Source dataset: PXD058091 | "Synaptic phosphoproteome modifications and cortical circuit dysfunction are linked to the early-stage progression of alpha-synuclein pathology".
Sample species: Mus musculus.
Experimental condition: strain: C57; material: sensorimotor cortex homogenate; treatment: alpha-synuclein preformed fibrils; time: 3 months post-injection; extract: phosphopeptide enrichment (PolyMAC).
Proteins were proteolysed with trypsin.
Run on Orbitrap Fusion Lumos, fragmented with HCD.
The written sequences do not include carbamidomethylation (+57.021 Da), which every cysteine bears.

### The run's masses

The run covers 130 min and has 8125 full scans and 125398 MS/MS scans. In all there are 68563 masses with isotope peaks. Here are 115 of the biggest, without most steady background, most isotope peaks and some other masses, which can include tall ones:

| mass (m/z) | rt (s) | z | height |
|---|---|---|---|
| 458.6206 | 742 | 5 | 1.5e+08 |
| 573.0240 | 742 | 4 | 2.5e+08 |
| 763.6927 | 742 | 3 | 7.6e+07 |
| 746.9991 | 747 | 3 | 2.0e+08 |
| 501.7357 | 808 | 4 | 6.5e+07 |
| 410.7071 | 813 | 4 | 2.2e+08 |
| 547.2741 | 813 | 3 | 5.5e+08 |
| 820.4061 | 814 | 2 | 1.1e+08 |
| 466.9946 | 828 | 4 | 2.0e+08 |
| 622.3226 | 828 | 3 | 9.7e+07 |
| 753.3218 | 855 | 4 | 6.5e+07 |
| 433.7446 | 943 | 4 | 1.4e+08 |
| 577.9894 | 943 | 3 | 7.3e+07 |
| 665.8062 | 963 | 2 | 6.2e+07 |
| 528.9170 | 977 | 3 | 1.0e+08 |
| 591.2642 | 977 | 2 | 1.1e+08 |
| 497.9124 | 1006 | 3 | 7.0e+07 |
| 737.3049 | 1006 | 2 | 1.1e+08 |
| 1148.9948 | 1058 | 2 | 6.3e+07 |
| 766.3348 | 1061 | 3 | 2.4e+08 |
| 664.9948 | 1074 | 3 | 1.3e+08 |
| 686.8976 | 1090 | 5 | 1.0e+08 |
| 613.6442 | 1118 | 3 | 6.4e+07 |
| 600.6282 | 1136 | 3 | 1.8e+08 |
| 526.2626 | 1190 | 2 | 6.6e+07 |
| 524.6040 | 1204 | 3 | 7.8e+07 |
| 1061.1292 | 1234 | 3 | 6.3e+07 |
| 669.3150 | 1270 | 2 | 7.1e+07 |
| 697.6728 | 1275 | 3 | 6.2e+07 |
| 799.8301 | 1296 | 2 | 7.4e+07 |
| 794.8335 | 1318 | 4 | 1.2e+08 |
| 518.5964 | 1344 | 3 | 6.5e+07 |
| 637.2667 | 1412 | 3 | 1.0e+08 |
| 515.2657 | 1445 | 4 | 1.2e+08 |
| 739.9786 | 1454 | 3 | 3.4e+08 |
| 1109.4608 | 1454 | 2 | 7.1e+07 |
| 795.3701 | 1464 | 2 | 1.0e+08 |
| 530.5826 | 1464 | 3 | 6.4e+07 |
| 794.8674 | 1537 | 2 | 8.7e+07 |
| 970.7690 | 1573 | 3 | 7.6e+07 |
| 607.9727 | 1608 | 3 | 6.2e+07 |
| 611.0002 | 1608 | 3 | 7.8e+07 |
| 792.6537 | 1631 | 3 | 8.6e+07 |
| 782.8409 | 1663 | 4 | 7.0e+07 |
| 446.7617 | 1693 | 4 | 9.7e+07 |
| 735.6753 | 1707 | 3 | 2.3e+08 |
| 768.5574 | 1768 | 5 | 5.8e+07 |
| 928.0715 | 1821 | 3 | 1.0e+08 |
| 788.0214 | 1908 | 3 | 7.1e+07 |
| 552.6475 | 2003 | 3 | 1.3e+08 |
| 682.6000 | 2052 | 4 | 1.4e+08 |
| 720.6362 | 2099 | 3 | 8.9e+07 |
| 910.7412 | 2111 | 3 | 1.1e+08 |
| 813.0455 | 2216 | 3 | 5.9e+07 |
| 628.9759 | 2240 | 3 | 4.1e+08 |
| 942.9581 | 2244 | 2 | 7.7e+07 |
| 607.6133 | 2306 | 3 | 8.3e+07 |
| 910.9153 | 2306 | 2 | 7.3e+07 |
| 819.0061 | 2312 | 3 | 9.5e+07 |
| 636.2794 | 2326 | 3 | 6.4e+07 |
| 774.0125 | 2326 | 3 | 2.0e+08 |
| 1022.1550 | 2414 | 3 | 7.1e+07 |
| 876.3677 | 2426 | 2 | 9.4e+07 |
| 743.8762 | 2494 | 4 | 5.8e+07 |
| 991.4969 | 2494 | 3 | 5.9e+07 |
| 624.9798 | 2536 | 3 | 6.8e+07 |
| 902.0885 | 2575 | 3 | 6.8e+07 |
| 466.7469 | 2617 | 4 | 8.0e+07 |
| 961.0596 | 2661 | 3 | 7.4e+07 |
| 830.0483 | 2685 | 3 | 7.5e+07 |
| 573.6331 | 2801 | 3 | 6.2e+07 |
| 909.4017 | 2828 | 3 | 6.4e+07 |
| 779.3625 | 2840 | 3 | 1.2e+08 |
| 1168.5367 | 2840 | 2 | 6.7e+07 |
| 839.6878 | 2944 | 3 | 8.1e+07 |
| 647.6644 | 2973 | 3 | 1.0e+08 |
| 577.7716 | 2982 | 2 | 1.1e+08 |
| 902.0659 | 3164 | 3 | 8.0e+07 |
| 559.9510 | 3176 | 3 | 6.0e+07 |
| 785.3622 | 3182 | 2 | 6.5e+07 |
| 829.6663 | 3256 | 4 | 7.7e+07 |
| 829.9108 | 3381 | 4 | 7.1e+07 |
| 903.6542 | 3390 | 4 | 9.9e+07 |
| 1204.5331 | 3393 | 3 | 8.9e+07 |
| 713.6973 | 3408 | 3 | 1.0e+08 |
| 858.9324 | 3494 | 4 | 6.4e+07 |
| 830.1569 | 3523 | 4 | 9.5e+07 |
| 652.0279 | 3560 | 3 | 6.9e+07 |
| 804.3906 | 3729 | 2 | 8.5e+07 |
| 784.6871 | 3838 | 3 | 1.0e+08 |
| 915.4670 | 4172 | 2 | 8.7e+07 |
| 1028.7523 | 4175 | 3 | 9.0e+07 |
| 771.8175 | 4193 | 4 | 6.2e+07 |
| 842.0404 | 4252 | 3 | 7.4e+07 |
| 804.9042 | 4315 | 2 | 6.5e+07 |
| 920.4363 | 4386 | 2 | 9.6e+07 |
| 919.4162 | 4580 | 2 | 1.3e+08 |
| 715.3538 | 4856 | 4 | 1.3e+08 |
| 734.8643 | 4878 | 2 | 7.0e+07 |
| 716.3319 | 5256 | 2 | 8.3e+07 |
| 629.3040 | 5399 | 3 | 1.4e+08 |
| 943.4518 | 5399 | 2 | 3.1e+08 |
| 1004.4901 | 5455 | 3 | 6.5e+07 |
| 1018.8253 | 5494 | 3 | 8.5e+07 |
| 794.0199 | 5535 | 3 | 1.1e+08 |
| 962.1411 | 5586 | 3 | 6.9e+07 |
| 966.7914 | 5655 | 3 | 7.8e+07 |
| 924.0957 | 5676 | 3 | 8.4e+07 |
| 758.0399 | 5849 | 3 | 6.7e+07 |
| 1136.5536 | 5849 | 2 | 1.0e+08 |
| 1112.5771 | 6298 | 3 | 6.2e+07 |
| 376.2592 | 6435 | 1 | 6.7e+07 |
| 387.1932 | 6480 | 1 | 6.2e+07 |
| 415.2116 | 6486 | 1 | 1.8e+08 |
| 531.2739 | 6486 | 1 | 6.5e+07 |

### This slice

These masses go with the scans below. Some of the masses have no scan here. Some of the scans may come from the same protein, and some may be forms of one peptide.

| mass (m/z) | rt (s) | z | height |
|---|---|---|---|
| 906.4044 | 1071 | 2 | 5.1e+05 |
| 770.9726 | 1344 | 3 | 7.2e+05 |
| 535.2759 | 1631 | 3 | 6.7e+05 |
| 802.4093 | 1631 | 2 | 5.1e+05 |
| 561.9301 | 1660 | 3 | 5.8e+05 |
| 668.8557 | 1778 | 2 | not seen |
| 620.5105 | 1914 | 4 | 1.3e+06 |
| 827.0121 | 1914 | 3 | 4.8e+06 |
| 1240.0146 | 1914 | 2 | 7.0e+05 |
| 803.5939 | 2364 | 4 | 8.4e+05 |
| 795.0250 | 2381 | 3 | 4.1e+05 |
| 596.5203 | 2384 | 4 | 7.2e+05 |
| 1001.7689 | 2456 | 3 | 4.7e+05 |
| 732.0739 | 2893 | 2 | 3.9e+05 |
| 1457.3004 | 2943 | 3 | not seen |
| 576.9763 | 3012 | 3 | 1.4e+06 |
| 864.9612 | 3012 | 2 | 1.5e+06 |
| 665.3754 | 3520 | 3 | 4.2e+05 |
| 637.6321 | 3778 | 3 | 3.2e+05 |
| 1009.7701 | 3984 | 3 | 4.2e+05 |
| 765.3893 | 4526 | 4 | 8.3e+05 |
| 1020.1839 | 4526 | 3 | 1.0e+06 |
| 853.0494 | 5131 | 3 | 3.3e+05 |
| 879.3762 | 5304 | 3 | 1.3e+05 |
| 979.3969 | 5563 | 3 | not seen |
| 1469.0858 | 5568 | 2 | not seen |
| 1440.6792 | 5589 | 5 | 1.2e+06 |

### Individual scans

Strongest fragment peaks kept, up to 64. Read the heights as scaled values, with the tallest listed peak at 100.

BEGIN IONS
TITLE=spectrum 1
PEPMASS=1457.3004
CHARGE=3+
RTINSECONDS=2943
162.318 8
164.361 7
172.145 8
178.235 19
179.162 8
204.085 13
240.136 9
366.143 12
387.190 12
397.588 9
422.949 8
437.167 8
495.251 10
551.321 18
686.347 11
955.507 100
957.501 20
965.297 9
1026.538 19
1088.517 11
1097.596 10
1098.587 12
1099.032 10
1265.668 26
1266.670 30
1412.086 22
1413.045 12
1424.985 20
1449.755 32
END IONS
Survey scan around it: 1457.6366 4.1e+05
Leading candidate: VKLDDDS(ph)EEDEESRECQESTSSVANPSPAAAPPSVAVEEK as its M+1 isotope (confidence 0.15) or VKLDDDSEEDEESRECQESTSS(ph)VANPSPAAAPPSVAVEEK as its M+1 isotope (confidence 0.10) or VKLDDDSEEDEESRECQESTS(ph)SVANPSPAAAPPSVAVEEK as its M+1 isotope (confidence 0.10) or VKLDDDSEEDEESRECQES(ph)TSSVANPSPAAAPPSVAVEEK as its M+1 isotope (confidence 0.10) or another sequence or form (confidence 0.55)
Source protein: Splicing factor, suppressor of white-apricot homolog (Sfswap, Q3USH5), if the peptide is right
Fragment annotation for the first candidate: y9 = 955.507, y10 = 1026.538, y11 = 1097.596, y13 = 1265.668, y15 = 1449.755, b6 = 686.347, y3-H2O = 387.190, internal-PAA = 240.136, internal-PSPAAA = 495.251, internal-PPSVAV = 551.321, y13 13C = 1266.670

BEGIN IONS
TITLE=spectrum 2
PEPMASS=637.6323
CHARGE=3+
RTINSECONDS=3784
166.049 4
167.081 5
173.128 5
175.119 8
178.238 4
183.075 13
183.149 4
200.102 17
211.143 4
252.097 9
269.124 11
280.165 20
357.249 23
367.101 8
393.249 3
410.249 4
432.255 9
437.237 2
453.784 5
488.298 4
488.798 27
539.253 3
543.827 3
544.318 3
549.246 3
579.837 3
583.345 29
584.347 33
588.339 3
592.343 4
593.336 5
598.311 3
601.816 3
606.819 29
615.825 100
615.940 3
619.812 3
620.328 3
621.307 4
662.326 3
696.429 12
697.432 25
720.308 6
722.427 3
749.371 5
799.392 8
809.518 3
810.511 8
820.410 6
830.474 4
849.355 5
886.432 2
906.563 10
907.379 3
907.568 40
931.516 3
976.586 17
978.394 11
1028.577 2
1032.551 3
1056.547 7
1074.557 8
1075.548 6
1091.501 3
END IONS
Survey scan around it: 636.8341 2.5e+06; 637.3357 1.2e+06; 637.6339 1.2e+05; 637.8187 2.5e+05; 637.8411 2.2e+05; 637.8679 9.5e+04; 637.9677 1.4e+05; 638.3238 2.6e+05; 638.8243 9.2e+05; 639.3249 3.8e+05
Leading candidate: RAS(ph)LLQAIEECQQER (confidence 0.90)
Source protein: Tripartite motif-containing protein 46 (Trim46, Q7TNM2)
Fragment annotation: y1 = 175.119, y5 = 720.308, y6 = 849.355, y7 = 978.394, b5 = 621.307, b6 = 749.371, b7 = 820.410, b4-H3PO4 = 410.249, b7-H3PO4 = 722.427

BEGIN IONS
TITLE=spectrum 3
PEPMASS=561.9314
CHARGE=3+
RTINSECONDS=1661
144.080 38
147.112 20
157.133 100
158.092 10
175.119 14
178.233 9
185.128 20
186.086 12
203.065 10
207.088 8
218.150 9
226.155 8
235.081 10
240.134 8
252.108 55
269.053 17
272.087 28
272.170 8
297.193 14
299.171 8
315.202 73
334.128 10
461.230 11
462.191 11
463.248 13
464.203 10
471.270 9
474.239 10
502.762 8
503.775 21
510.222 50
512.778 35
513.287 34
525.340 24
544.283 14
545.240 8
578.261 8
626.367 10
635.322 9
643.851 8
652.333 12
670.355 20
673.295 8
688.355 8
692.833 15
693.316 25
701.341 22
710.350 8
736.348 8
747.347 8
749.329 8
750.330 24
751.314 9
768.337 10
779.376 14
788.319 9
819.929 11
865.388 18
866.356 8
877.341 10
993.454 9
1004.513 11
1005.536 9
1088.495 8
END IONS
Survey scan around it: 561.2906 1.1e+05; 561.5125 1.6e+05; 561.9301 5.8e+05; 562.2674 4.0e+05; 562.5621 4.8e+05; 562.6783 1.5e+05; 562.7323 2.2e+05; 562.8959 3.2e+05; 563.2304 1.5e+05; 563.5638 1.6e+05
Leading candidate: ALNAET(ph)PKSS(ph)PLPAK (confidence 0.80) or ALNAET(ph)PKS(ph)SPLPAK (confidence 0.20)
Source protein: 7SK snRNA methylphosphate capping enzyme (Mepce, Q8K3A9)
Fragment annotation for the first candidate: y1 = 147.112, y2 = 218.150, y3 = 315.202, y5 = 525.340, y7 = 779.376, y9 = 1004.513, y9^2+ = 502.762, y12^2+ = 693.316, y13^2+ = 750.330, b2 = 185.128, b3 = 299.171, y3-H2O = 297.193, y10-H3PO4^2+ = 544.283, y13-H3PO4^2+ = 701.341, a2 = 157.133

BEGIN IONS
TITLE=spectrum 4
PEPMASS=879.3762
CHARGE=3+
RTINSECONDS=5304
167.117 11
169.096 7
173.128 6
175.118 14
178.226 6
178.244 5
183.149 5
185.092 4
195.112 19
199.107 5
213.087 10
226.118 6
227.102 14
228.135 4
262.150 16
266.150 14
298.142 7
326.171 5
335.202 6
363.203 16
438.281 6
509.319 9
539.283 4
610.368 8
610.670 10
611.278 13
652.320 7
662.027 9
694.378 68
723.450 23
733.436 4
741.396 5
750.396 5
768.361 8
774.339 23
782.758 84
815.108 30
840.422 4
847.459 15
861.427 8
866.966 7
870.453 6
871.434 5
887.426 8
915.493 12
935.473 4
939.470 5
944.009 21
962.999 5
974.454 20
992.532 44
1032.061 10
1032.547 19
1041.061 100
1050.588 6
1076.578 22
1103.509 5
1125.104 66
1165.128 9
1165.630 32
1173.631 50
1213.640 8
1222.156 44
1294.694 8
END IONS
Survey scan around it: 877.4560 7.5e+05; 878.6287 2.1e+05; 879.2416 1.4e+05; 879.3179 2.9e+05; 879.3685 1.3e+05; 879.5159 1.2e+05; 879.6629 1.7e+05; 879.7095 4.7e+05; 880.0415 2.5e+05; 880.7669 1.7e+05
Leading candidate: RAPLATMES(ph)LS(ph)DTESLYSFDSR (confidence 0.55) or RAPLATMES(ph)LSDT(ph)ESLYSFDSR (confidence 0.25) or RAPLATMESLS(ph)DT(ph)ESLYSFDSR (confidence 0.10)
Source protein: Diacylglycerol lipase-alpha (Dagla, Q6WQJ1)
Fragment annotation for the first candidate: y1 = 175.118, y2 = 262.150, y5 = 611.278, y6 = 774.339, y7 = 887.426, y8 = 974.454, y9 = 1103.509, b4 = 438.281, b5 = 509.319, b6 = 610.368, b7 = 741.396, b8 = 870.453, b9-H3PO4 = 939.470

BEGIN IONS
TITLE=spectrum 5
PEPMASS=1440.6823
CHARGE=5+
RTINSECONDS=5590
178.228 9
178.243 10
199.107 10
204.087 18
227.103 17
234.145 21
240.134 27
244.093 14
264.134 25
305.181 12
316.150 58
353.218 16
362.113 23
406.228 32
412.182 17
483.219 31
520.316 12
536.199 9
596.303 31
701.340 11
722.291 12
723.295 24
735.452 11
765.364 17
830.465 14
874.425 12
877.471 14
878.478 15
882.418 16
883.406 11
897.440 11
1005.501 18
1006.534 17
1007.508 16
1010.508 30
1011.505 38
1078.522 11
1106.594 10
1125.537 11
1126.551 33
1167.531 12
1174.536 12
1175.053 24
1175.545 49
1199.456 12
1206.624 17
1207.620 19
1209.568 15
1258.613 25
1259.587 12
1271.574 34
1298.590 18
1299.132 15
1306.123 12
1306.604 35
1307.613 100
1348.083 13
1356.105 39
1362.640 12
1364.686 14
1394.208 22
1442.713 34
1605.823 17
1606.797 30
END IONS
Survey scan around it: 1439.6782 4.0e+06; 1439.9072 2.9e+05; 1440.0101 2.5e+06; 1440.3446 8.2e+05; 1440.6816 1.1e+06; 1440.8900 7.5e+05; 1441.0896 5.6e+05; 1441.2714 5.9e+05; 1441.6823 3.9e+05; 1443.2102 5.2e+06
Leading candidate: no confident match

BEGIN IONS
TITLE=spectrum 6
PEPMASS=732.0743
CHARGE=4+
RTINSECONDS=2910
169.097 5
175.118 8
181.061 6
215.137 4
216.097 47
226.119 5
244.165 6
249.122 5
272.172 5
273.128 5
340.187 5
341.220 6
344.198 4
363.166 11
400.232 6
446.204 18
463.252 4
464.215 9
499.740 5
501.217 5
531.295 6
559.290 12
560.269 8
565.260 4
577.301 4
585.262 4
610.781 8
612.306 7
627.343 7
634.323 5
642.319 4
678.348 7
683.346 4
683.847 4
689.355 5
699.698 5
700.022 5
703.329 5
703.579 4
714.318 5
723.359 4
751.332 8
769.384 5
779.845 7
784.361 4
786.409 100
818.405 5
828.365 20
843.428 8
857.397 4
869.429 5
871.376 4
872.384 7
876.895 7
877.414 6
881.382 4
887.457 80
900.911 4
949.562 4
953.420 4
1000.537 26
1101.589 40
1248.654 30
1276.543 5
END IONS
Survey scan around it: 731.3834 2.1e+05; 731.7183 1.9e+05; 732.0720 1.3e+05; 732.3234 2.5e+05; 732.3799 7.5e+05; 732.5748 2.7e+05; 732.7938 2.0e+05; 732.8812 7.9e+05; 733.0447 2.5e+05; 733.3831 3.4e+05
Leading candidate: KPPAFYNSTS(ph)PPGPQFEESSHCPQR (confidence 0.40) or KPPAFY(ph)NSTSPPGPQFEESSHCPQR (confidence 0.30) or KPPAFYNS(ph)TSPPGPQFEESSHCPQR (confidence 0.10) or KPPAFYNST(ph)SPPGPQFEESSHCPQR (confidence 0.05)
Source protein: Zinc finger CCCH domain-containing protein 6 (Zc3h6, Q8BYK8)
Fragment annotation for the first candidate: y1 = 175.118, y3 = 400.232, y4 = 560.269, y6 = 784.361, y7 = 871.376, y10 = 1276.543, y12^2+ = 751.332, y12^3+ = 501.217, y13^2+ = 779.845, y14^2+ = 828.365, y15^2+ = 876.895, b7 = 818.405, b8-H2O = 887.457
Further peaks fit a co-eluting peptide: SQFTITPGSEQIR/2 at m/z 732.38, with b2 = 216.097, b3 = 363.166, b4 = 464.215, b5 = 577.301, b6 = 678.348, y6 = 689.355, y7 = 786.409, y10 = 1101.589

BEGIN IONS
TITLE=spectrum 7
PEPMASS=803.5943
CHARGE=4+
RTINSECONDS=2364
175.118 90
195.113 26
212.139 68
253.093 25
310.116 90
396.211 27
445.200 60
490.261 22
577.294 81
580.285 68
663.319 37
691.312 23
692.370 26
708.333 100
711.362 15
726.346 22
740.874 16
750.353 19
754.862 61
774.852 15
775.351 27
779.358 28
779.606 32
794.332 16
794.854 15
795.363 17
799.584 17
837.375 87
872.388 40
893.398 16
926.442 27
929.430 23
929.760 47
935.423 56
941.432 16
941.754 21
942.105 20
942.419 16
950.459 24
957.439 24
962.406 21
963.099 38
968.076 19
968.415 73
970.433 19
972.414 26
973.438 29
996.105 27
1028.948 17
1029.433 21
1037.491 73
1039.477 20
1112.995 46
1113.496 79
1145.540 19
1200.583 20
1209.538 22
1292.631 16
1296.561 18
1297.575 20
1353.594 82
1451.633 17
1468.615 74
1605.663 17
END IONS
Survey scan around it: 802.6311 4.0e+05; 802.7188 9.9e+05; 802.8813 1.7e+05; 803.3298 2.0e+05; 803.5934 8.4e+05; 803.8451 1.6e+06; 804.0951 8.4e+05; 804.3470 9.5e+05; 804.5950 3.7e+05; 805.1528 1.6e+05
Leading candidate: KT(ph)PEGRAS(ph)PALGSGHHDGSGDSLEMSSLDR (confidence 0.99)
Source protein: Mitochondrial import receptor subunit TOM70 (Tomm70, Q9CZW5)
Fragment annotation: y1 = 175.118, y4 = 490.261, y5 = 577.294, y6 = 708.333, y7 = 837.375, y8 = 950.459, y9 = 1037.491, y11 = 1209.538, y12 = 1296.561, y13 = 1353.594, y14 = 1468.615, y15 = 1605.663, y19^2+ = 972.414, y20^2+ = 1028.948, y22^2+ = 1112.995, y28^2+ = 1451.633, y28^3+ = 968.076, b2 = 310.116, y6-NH3 = 691.312, y15-H2O^2+ = 794.332, b2-H3PO4 = 212.139, b8-H3PO4^2+ = 445.200, b15-H3PO4^2+ = 754.862, internal-HD = 253.093, y22^2+ 13C = 1113.496, y12 13C = 1297.575

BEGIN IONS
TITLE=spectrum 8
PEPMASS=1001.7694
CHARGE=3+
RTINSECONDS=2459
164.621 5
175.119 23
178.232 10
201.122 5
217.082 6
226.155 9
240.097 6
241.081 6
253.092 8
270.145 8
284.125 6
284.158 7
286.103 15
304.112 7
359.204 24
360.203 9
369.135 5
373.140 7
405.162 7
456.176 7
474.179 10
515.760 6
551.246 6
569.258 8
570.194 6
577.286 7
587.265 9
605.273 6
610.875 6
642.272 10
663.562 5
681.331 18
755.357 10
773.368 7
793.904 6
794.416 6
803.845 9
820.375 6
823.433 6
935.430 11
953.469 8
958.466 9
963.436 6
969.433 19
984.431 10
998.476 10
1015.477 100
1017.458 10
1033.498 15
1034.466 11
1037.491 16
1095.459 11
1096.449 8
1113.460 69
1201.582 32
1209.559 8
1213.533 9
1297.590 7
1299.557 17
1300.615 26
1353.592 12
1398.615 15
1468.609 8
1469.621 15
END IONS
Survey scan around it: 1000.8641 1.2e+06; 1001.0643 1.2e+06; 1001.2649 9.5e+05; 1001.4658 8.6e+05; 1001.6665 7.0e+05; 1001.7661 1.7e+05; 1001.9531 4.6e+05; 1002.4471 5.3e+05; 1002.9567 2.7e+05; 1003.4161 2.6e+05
Relative to scan 7, this peptide measures about 208.06 Da lighter. Shared peaks include scan 7's y1, y9, y13 and y14.
Leading candidate: T(ph)PEGRASPALGSGHHDGSGDSLEMSSLDR (confidence 0.60) or TPEGRAS(ph)PALGSGHHDGSGDSLEMSSLDR (confidence 0.30) or another sequence or form (confidence 0.10)
Source protein: Mitochondrial import receptor subunit TOM70 (Tomm70, Q9CZW5)
Fragment annotation for the first candidate: y1 = 175.119, y9 = 1037.491, y11^2+ = 605.273, y13 = 1353.592, y14 = 1468.609, b14 = 1398.615, b7-H3PO4 = 681.331

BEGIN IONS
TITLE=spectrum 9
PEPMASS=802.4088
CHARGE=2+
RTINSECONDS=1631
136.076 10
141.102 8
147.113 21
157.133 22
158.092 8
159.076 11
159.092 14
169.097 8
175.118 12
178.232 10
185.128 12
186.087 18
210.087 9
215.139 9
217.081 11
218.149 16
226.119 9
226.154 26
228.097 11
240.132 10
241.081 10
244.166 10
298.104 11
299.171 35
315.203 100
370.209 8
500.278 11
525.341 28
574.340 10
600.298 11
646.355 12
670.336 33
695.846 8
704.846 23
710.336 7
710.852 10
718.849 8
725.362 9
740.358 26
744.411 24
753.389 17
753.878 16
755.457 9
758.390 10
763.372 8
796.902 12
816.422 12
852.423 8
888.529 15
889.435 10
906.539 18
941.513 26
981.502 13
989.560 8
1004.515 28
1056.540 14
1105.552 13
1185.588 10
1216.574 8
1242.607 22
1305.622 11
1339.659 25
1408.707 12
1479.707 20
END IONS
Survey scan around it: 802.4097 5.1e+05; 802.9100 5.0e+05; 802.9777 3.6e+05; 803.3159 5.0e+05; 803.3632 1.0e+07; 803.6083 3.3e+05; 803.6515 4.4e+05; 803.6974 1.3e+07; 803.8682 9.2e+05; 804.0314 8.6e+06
Leading candidate: ALNAETPKSS(ph)PLPAK (confidence 0.85) or ALNAETPKS(ph)SPLPAK (confidence 0.15)
Source protein: 7SK snRNA methylphosphate capping enzyme (Mepce, Q8K3A9)
Fragment annotation for the first candidate: y1 = 147.113, y2 = 218.149, y3 = 315.203, y5 = 525.341, y9 = 1004.515, y10 = 1105.552, y13^2+ = 710.336, b2 = 185.128, b3 = 299.171, b4 = 370.209, b6 = 600.298, y9-H3PO4 = 906.539, b10-H3PO4 = 981.502, a2 = 157.133

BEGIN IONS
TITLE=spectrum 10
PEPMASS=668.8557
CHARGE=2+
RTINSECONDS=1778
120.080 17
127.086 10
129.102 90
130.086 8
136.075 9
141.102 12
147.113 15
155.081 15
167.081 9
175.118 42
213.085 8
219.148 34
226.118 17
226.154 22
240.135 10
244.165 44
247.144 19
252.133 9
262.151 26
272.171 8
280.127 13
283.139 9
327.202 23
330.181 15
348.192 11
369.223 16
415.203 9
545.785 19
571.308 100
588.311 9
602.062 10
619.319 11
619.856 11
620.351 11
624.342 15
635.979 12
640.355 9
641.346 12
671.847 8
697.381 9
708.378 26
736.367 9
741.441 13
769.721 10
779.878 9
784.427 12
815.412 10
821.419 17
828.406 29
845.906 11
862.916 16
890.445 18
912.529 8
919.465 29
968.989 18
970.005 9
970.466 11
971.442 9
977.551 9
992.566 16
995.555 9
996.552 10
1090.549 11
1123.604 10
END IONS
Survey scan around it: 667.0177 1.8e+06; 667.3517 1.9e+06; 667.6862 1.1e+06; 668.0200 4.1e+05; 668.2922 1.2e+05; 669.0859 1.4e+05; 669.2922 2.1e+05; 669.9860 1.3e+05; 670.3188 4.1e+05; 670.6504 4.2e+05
Leading candidate: VFTVSHIKT(ph)PK (confidence 0.99)
Source protein: Synaptic vesicle glycoprotein 2B (Sv2b, Q8BG39)
Fragment annotation: y1 = 147.113, y2 = 244.165, y7 = 890.445, y9^2+ = 545.785, y10^2+ = 619.319, b2 = 247.144, b3 = 348.192, b7 = 784.427, b8 = 912.529, y1-H2O = 129.102, y1-NH3 = 130.086, y2-H2O = 226.154, y3-H3PO4 = 327.202, b3-H2O = 330.181, a2 = 219.148, immonium F = 120.080

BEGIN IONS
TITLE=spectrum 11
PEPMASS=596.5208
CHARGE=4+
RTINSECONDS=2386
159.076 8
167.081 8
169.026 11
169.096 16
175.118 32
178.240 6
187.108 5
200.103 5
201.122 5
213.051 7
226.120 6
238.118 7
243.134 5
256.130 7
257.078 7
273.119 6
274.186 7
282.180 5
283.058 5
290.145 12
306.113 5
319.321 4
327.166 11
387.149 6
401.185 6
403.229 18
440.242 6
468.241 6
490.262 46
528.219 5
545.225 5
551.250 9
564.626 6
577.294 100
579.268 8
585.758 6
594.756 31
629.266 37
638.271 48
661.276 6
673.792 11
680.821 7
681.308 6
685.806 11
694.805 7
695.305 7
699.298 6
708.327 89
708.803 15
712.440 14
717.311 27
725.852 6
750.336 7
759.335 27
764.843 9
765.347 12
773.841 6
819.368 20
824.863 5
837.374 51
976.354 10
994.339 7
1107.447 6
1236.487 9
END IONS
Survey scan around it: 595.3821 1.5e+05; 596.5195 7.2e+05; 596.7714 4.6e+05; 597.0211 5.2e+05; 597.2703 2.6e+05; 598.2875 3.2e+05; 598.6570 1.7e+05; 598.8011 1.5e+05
Against scan 7, the neutral mass is about 828.29 Da lighter. Recurring here: scan 7's y1, y4, y5, y6 and y7.
Leading candidate: ASPALGSGHHDGSGDSLEMSSLDR (confidence 0.99)
Source protein: Mitochondrial import receptor subunit TOM70 (Tomm70, Q9CZW5)
Fragment annotation: y1 = 175.118, y2 = 290.145, y3 = 403.229, y4 = 490.262, y5 = 577.294, y6 = 708.327, y7 = 837.374, b2 = 159.076, b3 = 256.130, b4 = 327.166, b5 = 440.242, b15^2+ = 673.792, b16^2+ = 717.311, b17^2+ = 773.841, y2-NH3 = 273.119, y7-H2O = 819.368, b3-H2O = 238.118, b17-H2O^2+ = 764.843, internal-PA = 169.096, internal-SL = 201.122, internal-LE = 243.134, internal-PAL = 282.180, internal-MSS = 306.113, b17-H2O^2+ 13C = 765.347

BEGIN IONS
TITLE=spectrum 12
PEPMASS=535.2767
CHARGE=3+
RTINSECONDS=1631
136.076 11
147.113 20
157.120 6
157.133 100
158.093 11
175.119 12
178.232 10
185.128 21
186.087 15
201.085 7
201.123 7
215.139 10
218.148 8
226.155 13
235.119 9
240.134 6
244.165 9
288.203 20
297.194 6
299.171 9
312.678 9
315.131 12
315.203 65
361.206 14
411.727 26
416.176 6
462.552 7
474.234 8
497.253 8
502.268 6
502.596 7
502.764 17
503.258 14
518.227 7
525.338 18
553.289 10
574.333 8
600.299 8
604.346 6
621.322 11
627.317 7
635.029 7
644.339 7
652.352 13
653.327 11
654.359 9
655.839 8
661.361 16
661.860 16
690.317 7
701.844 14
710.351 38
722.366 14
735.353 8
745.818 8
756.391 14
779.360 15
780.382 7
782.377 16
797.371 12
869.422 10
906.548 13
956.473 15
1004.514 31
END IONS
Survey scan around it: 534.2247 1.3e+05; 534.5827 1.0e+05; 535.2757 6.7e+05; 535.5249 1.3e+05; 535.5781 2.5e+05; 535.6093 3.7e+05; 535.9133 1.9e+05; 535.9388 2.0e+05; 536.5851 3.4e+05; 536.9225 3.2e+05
Same neutral mass as scan 9, at another charge and at about the same time. Recurring here: scan 9's b3, b6, y1, y2, y3, y5, y9 and y13^2+.
Leading candidate: ALNAETPKSS(ph)PLPAK (confidence 0.80) or ALNAETPKS(ph)SPLPAK (confidence 0.20)
Source protein: 7SK snRNA methylphosphate capping enzyme (Mepce, Q8K3A9)
Fragment annotation for the first candidate: y1 = 147.113, y2 = 218.148, y3 = 315.203, y5 = 525.338, y7 = 779.360, y9 = 1004.514, y9^2+ = 502.764, y10^2+ = 553.289, y12^2+ = 653.327, y13^2+ = 710.351, b2 = 185.128, b3 = 299.171, b6 = 600.299, y2-NH3 = 201.123, y3-H2O = 297.194, y9-H3PO4 = 906.548, y12-H3PO4^2+ = 604.346, y13-H3PO4^2+ = 661.361, y13-NH3^2+ = 701.844, a2 = 157.133, internal-NA-CO = 158.093, internal-NA = 186.087, internal-AE = 201.085, internal-PK = 226.155, internal-NAE = 315.131, internal-NAET = 416.176, y13-H3PO4^2+ 13C = 661.860

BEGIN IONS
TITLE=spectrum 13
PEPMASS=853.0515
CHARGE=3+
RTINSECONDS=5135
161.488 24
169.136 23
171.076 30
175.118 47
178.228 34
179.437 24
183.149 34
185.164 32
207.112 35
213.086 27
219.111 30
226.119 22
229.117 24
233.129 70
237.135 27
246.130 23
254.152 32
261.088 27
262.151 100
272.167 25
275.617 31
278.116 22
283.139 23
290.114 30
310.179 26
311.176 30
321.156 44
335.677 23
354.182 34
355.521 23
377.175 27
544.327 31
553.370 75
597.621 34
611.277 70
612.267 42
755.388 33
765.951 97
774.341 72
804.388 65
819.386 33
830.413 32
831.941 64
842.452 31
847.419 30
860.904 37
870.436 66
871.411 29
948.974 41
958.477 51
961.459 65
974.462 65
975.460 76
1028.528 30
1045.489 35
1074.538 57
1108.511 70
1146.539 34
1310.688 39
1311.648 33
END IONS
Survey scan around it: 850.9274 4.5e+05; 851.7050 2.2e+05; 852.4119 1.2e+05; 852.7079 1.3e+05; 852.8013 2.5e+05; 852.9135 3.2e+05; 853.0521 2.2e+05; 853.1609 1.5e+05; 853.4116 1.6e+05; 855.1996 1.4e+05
Leading candidate: RAPLATMES(ph)LSDTESLYSFDSR as its M+1 isotope (confidence 0.55) or RAPLATMESLS(ph)DTESLYSFDSR as its M+1 isotope (confidence 0.20) or RAPLATMESLSDT(ph)ESLYSFDSR as its M+1 isotope (confidence 0.05) or RAPLAT(ph)MESLSDTESLYSFDSR as its M+1 isotope (confidence 0.05)
Source protein: Diacylglycerol lipase-alpha (Dagla, Q6WQJ1)
Fragment annotation for the first candidate: y1 = 175.118, y2 = 262.151, y3 = 377.175, y5 = 611.277, y6 = 774.341, y8 = 974.462, y8 13C = 975.460

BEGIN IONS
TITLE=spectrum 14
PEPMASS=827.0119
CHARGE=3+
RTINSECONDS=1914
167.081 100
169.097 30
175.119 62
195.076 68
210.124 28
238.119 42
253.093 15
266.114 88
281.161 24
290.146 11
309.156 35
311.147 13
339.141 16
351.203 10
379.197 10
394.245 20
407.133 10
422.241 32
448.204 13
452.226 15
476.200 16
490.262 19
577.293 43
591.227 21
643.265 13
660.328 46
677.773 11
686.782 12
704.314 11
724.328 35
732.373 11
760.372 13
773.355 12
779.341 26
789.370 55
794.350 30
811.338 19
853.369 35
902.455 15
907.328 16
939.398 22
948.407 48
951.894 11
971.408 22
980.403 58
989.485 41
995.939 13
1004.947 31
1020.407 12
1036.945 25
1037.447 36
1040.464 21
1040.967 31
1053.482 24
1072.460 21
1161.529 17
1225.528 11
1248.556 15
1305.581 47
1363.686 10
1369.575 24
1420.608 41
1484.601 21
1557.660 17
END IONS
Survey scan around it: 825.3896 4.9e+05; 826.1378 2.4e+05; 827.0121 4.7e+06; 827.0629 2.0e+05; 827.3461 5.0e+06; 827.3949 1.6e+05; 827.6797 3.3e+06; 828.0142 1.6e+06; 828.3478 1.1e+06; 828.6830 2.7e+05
Compared with scan 11, the neutral mass is about 95.96 Da heavier. Shared peaks include scan 11's y1, y2, y4 and y5.
Leading candidate: AS(ph)PALGSGHHDGSGDSLEM(ox)SSLDR (confidence 0.99)
Source protein: Mitochondrial import receptor subunit TOM70 (Tomm70, Q9CZW5)
Fragment annotation: y1 = 175.119, y2 = 290.146, y4 = 490.262, y5 = 577.293, y6 = 724.328, y7 = 853.369, y9 = 1053.482, y11 = 1225.528, y13 = 1369.575, y14 = 1484.601, y15^2+ = 811.338, y18^2+ = 951.894, y19^2+ = 980.403, y20^2+ = 1036.945, y21^2+ = 1072.460, b4 = 407.133, y6-CH4SO = 660.328, y7-CH4SO = 789.370, y8-CH4SO = 902.455, y9-CH4SO = 989.485, y11-CH4SO = 1161.529, y13-CH4SO = 1305.581, y14-CH4SO = 1420.608, y15-CH4SO^2+ = 779.341, y19-CH4SO^2+ = 948.407, y19-H2O^2+ = 971.408, y20-CH4SO^2+ = 1004.947, y21-CH4SO^2+ = 1040.464, b3-H3PO4 = 238.119, b4-H3PO4 = 309.156, b5-H3PO4 = 422.241, b9-H3PO4 = 760.372, parent-H3PO4^3+ = 794.350, internal-GSGH = 339.141, y20^2+ 13C = 1037.447, y21-CH4SO^2+ 13C = 1040.967

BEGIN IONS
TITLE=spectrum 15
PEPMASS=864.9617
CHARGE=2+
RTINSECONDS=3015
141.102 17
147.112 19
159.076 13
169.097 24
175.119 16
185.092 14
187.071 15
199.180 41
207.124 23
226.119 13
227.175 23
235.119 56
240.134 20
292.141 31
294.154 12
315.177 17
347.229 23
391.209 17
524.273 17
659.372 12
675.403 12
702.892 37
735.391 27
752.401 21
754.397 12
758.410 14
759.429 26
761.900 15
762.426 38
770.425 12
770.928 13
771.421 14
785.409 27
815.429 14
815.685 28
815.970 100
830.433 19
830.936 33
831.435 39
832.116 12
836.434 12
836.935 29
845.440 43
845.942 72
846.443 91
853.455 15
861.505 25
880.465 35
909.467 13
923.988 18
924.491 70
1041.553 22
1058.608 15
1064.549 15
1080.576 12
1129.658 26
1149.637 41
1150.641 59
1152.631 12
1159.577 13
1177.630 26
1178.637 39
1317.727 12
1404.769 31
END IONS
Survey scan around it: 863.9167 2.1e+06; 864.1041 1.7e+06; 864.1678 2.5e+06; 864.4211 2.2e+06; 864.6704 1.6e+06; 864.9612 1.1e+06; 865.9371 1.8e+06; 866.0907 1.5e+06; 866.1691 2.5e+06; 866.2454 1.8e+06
Leading candidate: ILSSTAS(ph)KVSSAGLSLK (confidence 0.95)
Source protein: Alpha-internexin (Ina, P46660)
Fragment annotation: y1 = 147.112, y3 = 347.229, y7 = 675.403, y8 = 762.426, y9 = 861.505, b2 = 227.175, y11-H3PO4 = 1058.608, y12-H3PO4 = 1129.658, y14-H3PO4 = 1317.727, y14-H3PO4^2+ = 659.372, y15-H3PO4 = 1404.769, y15-H3PO4^2+ = 702.892, y16-H3PO4^2+ = 759.429, a2 = 199.180, parent-H3PO4^2+ = 815.970

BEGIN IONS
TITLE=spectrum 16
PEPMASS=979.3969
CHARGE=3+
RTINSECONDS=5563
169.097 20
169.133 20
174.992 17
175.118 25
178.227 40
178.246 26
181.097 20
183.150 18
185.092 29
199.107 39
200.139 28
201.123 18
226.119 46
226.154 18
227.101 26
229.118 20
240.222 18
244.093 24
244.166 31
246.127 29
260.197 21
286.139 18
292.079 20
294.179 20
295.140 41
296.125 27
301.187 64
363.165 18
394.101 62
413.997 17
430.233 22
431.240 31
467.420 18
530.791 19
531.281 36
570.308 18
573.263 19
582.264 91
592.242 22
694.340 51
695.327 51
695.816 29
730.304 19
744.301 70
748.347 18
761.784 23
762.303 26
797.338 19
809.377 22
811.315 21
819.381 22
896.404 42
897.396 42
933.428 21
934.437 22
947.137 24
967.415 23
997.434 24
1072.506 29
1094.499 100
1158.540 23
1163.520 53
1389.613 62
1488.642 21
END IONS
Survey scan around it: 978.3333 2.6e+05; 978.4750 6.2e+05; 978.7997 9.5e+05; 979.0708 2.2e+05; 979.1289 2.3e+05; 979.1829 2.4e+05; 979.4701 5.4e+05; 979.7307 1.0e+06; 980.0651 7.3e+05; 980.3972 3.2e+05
Leading candidate: SSSFQDLYCMMVPES(ph)PTSDYTEGPK (confidence 0.90)
Source protein: Diacylglycerol lipase-alpha (Dagla, Q6WQJ1)
Fragment annotation: y2 = 244.166, y3 = 301.187, y4 = 430.233, y5 = 531.281, y6 = 694.340, y7 = 809.377, y8 = 896.404, y9 = 997.434, y10 = 1094.499, y13^2+ = 744.301, y2-H2O = 226.154, y11-H3PO4 = 1163.520, y11-H3PO4^2+ = 582.264, y13-H3PO4 = 1389.613, b3-H2O = 244.093, internal-PTS = 286.139, internal-SFQ = 363.165, internal-PES(ph) = 394.101

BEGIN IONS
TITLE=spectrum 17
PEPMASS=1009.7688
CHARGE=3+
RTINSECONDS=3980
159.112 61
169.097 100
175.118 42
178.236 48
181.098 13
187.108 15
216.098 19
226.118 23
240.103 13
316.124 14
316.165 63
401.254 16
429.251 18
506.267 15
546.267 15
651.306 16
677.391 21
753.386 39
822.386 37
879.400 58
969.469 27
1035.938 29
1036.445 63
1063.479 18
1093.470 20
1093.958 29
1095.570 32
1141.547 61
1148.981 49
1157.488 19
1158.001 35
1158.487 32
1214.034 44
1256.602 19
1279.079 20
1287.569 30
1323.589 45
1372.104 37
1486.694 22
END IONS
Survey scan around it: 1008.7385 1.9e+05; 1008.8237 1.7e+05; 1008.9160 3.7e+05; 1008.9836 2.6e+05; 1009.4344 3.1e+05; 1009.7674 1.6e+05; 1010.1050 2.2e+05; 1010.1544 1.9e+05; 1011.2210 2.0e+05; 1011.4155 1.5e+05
Leading candidate: SVPAFLQDES(ph)DDRETDTASESSYQLR as its M+1 isotope (confidence 0.90)
Source protein: Synaptotagmin-like protein 2 (Sytl2, Q99N50)
Fragment annotation: y1 = 175.118, y6 = 753.386, y8 = 969.469, y10 = 1141.547, y15^2+ = 879.400, b2 = 187.108, y18-H3PO4^2+ = 1035.938, y19-H3PO4^2+ = 1093.470, y20-H3PO4^2+ = 1157.488, y21-H3PO4^2+ = 1214.034, y22-H3PO4^2+ = 1287.569, b2-H2O = 169.097, a2 = 159.112, internal-PAF = 316.165, internal-PAFL = 429.251, y18-H3PO4^2+ 13C = 1036.445

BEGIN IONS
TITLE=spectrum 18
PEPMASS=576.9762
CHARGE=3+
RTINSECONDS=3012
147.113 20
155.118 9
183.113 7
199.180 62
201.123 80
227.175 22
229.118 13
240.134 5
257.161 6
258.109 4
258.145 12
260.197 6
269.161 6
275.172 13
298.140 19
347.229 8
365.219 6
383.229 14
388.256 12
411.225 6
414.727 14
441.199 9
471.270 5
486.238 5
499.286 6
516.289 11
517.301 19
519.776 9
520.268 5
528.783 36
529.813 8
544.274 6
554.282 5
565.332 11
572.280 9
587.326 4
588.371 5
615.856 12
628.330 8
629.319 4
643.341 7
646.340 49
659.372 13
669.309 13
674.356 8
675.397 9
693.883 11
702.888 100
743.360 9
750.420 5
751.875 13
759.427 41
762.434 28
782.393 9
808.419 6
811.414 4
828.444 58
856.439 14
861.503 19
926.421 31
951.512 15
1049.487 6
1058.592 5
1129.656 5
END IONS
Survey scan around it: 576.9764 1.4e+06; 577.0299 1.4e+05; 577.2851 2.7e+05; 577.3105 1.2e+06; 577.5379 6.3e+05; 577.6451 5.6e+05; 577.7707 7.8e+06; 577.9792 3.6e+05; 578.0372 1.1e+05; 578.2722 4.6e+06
The same neutral mass as scan 15, at another charge and at about the same time. The peaks in common include that scan's b2, y1, y3, y7, y8 and y9.
Leading candidate: ILSSTAS(ph)KVSSAGLSLK (confidence 0.98)
Source protein: Alpha-internexin (Ina, P46660)
Fragment annotation: y1 = 147.113, y2 = 260.197, y3 = 347.229, y6 = 588.371, y7 = 675.397, y8 = 762.434, y9 = 861.503, y15^2+ = 751.875, y16^2+ = 808.419, b2 = 227.175, y11-H3PO4^2+ = 529.813, y12-H3PO4 = 1129.656, y12-H3PO4^2+ = 565.332, y13-H3PO4^2+ = 615.856, y14-H3PO4^2+ = 659.372, y15-H3PO4^2+ = 702.888, y15-NH3^2+ = 743.360, y16-H3PO4^2+ = 759.427, b4-H2O = 383.229, a2 = 199.180, internal-LS-H2O = 183.113, internal-LS = 201.123, internal-GLS-H2O = 240.134, internal-GLS = 258.145

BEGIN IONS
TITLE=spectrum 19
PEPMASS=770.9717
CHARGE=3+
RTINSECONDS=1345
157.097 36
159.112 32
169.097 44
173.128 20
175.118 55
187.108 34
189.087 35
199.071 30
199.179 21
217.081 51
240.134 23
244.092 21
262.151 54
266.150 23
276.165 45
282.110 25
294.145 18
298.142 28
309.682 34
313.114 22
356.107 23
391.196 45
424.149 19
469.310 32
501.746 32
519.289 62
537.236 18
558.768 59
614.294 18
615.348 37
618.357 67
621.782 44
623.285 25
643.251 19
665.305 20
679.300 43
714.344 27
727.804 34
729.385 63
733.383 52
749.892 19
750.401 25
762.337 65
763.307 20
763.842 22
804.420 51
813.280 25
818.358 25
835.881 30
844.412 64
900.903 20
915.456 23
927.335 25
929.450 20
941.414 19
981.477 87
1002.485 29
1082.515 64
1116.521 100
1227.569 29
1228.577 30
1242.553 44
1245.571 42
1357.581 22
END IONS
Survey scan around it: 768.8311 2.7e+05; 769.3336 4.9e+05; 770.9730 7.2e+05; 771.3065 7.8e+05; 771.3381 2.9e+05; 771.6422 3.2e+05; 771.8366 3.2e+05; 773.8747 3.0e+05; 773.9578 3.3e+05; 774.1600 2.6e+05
Leading candidate: VSEEDQS(ph)LENS(ph)EADVKESR (confidence 0.65) or VS(ph)EEDQSLENS(ph)EADVKESR (confidence 0.30)
Source protein: ATP-binding cassette sub-family A member 2 (Abca2, P41234)
Fragment annotation for the first candidate: y1 = 175.118, y2 = 262.151, y3 = 391.196, y4 = 519.289, y5 = 618.357, y5^2+ = 309.682, y6 = 733.383, y7 = 804.420, b2 = 187.108, y8-H2O = 915.456, y9-H3PO4 = 1002.485, y9-H3PO4^2+ = 501.746, y10-H3PO4 = 1116.521, y10-H3PO4^2+ = 558.768, y11-H3PO4 = 1245.571, y11-H3PO4^2+ = 623.285, b2-H2O = 169.097, b3-H2O = 298.142, a2 = 159.112
Further peaks fit a co-eluting peptide: SPDCTHDNPLETR/2 at m/z 771.34, with y2 = 276.165, y5 = 615.348, y6 = 729.385, b7 = 813.280, y7 = 844.412, y8 = 981.477, y9 = 1082.515, y10 = 1242.553, y11 = 1357.581

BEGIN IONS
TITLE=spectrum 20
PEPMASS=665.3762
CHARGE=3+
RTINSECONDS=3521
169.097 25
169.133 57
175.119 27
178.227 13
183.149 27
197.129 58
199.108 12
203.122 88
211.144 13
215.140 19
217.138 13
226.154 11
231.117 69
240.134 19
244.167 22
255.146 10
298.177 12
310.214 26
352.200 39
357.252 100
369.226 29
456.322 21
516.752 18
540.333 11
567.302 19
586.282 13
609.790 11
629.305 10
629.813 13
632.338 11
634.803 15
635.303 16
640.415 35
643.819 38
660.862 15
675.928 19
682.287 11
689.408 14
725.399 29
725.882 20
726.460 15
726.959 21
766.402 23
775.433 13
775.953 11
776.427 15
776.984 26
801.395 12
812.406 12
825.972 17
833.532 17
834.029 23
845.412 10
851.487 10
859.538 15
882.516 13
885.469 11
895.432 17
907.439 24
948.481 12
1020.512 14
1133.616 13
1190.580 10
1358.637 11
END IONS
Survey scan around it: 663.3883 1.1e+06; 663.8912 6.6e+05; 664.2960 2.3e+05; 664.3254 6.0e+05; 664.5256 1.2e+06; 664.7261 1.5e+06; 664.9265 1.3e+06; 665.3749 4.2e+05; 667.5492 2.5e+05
Leading candidate: VMLTTAGGTKGT(ph)VIKVPLK (confidence 0.45) or VMLTTAGGT(ph)KGTVIKVPLK (confidence 0.40)
Source protein: Unconventional myosin-VI (Myo6, Q64331)
Fragment annotation for the first candidate: y3 = 357.252, y4 = 456.322, y13^2+ = 689.408, y15^2+ = 775.433, y16^2+ = 825.972, y17^2+ = 882.516, b2 = 231.117, y13-H3PO4^2+ = 640.415, y14-H3PO4^2+ = 675.928, y15-H3PO4^2+ = 726.460, y16-H3PO4^2+ = 776.984, y17-H3PO4^2+ = 833.532, a2 = 203.122, internal-VPL = 310.214, y15-H3PO4^2+ 13C = 726.959, y17-H3PO4^2+ 13C = 834.029

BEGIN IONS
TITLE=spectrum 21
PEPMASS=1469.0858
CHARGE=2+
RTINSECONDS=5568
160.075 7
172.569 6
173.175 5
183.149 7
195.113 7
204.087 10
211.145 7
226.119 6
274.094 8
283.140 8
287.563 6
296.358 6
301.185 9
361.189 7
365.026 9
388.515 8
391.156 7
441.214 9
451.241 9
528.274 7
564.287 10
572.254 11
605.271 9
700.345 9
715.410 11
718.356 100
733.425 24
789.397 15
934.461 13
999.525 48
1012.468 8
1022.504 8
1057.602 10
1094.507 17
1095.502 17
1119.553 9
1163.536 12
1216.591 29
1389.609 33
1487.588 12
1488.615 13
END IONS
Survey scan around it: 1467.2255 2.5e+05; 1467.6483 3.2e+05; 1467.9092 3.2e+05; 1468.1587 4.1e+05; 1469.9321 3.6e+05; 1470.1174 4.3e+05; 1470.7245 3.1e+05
Leading candidate: SSSFQDLYCMMVPES(ph)PTSDYTEGPK as its M+1 isotope (confidence 0.50) or SSSFQ(deam)DLYCMMVPES(ph)PTSDYTEGPK (confidence 0.05) or another sequence or form (confidence 0.45)
Source protein: Diacylglycerol lipase-alpha (Dagla, Q6WQJ1), if the peptide is right
Fragment annotation for the first candidate: y3 = 301.185, y10 = 1094.507, y13 = 1487.588, y11-H3PO4 = 1163.536, y13-H3PO4 = 1389.609, b4-H2O = 391.156, y10 13C = 1095.502

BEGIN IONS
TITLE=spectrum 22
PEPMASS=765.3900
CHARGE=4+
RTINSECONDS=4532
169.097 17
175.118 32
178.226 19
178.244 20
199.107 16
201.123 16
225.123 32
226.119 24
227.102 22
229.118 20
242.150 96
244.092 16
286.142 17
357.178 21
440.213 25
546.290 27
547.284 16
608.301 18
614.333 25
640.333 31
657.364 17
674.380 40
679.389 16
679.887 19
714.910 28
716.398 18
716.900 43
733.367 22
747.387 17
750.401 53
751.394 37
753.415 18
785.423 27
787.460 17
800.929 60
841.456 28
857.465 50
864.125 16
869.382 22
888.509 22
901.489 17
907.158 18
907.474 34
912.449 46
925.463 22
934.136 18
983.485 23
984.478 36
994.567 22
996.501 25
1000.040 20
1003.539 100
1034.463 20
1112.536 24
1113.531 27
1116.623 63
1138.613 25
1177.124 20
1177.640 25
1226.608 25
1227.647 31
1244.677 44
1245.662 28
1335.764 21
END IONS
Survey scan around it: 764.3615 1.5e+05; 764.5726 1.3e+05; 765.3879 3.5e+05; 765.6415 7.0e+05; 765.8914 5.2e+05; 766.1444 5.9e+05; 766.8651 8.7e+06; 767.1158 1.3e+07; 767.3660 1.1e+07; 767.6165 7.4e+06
Leading candidate: LQES(ph)PAPEKGEVLGDALQLDTLKQEAAK (confidence 0.99)
Source protein: Nuclear mitotic apparatus protein 1 (Numa1, E9Q7G0)
Fragment annotation: y5 = 546.290, y6 = 674.380, y7 = 787.460, y8 = 888.509, y9 = 1003.539, y10 = 1116.623, y11 = 1244.677, y12^2+ = 679.389, y13^2+ = 714.910, y15^2+ = 800.929, y16^2+ = 857.465, y19^2+ = 1000.040, y22^2+ = 1177.124, b2 = 242.150, y2-NH3 = 201.123, y6-NH3 = 657.364, y11-NH3 = 1227.647, y11-NH3^2+ = 614.333, b2-NH3 = 225.123, b4-H3PO4 = 440.213, b6-H3PO4 = 608.301, internal-PA = 169.097, internal-PE-CO = 199.107, internal-PE = 227.102, internal-EV = 229.118, internal-GDA = 244.092, internal-QLD = 357.178, internal-PEKGEV = 640.333, y12^2+ 13C = 679.887

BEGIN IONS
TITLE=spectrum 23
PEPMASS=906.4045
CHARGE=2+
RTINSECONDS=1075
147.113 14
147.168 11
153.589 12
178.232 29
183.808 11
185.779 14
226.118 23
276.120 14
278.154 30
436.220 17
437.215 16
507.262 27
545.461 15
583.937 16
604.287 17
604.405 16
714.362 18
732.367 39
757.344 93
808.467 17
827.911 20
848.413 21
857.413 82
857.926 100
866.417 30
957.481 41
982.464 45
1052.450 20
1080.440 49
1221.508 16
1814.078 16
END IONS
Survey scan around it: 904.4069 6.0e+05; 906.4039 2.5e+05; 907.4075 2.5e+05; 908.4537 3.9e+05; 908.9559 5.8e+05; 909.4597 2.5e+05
Leading candidate: LSSERDS(ph)PGAPQAGTMK (confidence 0.65) or LSS(ph)ERDSPGAPQAGTMK (confidence 0.10) or LS(ph)SERDSPGAPQAGTMK (confidence 0.10)
Source protein: Glutamate-rich protein 5 (Erich5, Q8K0S2)
Fragment annotation for the first candidate: y1 = 147.113, y2 = 278.154, y4 = 436.220, y5 = 507.262, y7 = 732.367, y10 = 957.481, b10 = 1080.440, y7-H2O = 714.362, y12-H2O = 1221.508, b7-H3PO4 = 757.344, b10-H3PO4 = 982.464, b12-H3PO4^2+ = 604.287, parent-H3PO4^2+ = 857.413, internal-PQ = 226.118

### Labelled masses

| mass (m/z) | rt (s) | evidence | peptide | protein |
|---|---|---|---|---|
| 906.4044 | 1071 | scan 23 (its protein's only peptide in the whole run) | LSSERDS(ph)PGAPQAGTMK (site uncertain) | Erich5 (rests on one peptide) |
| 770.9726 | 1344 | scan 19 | VSEEDQS(ph)LENS(ph)EADVKESR (site uncertain) | Abca2 |
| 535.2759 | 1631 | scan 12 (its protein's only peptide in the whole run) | ALNAETPKSS(ph)PLPAK (site uncertain) | Mepce (rests on one peptide) |
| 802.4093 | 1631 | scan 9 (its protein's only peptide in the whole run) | ALNAETPKSS(ph)PLPAK (site uncertain) | Mepce (rests on one peptide) |
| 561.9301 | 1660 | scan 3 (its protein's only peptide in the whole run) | ALNAET(ph)PKSS(ph)PLPAK (site uncertain) | Mepce (rests on one peptide) |
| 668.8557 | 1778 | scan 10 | VFTVSHIKT(ph)PK | Sv2b |
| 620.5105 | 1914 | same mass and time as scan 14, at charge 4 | AS(ph)PALGSGHHDGSGDSLEM(ox)SSLDR | Tomm70 |
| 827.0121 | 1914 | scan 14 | AS(ph)PALGSGHHDGSGDSLEM(ox)SSLDR | Tomm70 |
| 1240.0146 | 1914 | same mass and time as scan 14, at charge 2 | AS(ph)PALGSGHHDGSGDSLEM(ox)SSLDR | Tomm70 |
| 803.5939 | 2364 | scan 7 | KT(ph)PEGRAS(ph)PALGSGHHDGSGDSLEMSSLDR | Tomm70 |
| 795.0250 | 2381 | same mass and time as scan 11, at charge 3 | ASPALGSGHHDGSGDSLEMSSLDR | Tomm70 |
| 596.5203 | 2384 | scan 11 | ASPALGSGHHDGSGDSLEMSSLDR | Tomm70 |
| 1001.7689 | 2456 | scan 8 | T(ph)PEGRASPALGSGHHDGSGDSLEMSSLDR (site uncertain) | Tomm70 |
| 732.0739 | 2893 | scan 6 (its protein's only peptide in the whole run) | KPPAFYNSTS(ph)PPGPQFEESSHCPQR (site uncertain) | Zc3h6 (rests on one peptide) |
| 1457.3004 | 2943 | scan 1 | VKLDDDS(ph)EEDEESRECQESTSSVANPSPAAAPPSVAVEEK as its M+1 isotope (only a guess) | Sfswap, if the peptide is right |
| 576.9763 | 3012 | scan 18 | ILSSTAS(ph)KVSSAGLSLK | Ina |
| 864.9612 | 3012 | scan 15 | ILSSTAS(ph)KVSSAGLSLK | Ina |
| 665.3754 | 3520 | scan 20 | VMLTTAGGTKGT(ph)VIKVPLK (site uncertain) | Myo6 |
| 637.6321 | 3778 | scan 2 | RAS(ph)LLQAIEECQQER | Trim46 |
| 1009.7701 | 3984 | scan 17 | SVPAFLQDES(ph)DDRETDTASESSYQLR as its M+1 isotope | Sytl2 |
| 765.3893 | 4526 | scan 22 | LQES(ph)PAPEKGEVLGDALQLDTLKQEAAK | Numa1 |
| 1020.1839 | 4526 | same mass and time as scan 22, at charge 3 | LQES(ph)PAPEKGEVLGDALQLDTLKQEAAK | Numa1 |
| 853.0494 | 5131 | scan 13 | RAPLATMES(ph)LSDTESLYSFDSR as its M+1 isotope (site uncertain) | Dagla |
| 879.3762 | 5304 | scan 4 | RAPLATMES(ph)LS(ph)DTESLYSFDSR (site uncertain) | Dagla |
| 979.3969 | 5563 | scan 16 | SSSFQDLYCMMVPES(ph)PTSDYTEGPK | Dagla |
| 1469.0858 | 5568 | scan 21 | SSSFQDLYCMMVPES(ph)PTSDYTEGPK as its M+1 isotope (only a guess) | Dagla, if the peptide is right |
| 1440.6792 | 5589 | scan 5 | unknown | - |

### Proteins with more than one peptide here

- Scans 4, 13 and 16: 2 peptides of Diacylglycerol lipase-alpha (Dagla, Q6WQJ1). These scans cover residues 776-797 and 929-953 of its 1044 residues. Scan 21 may belong here too.
- Scans 7, 8, 11 and 14: 3 peptides of Mitochondrial import receptor subunit TOM70 (Tomm70, Q9CZW5). These scans cover residues 87-116 of its 611 residues.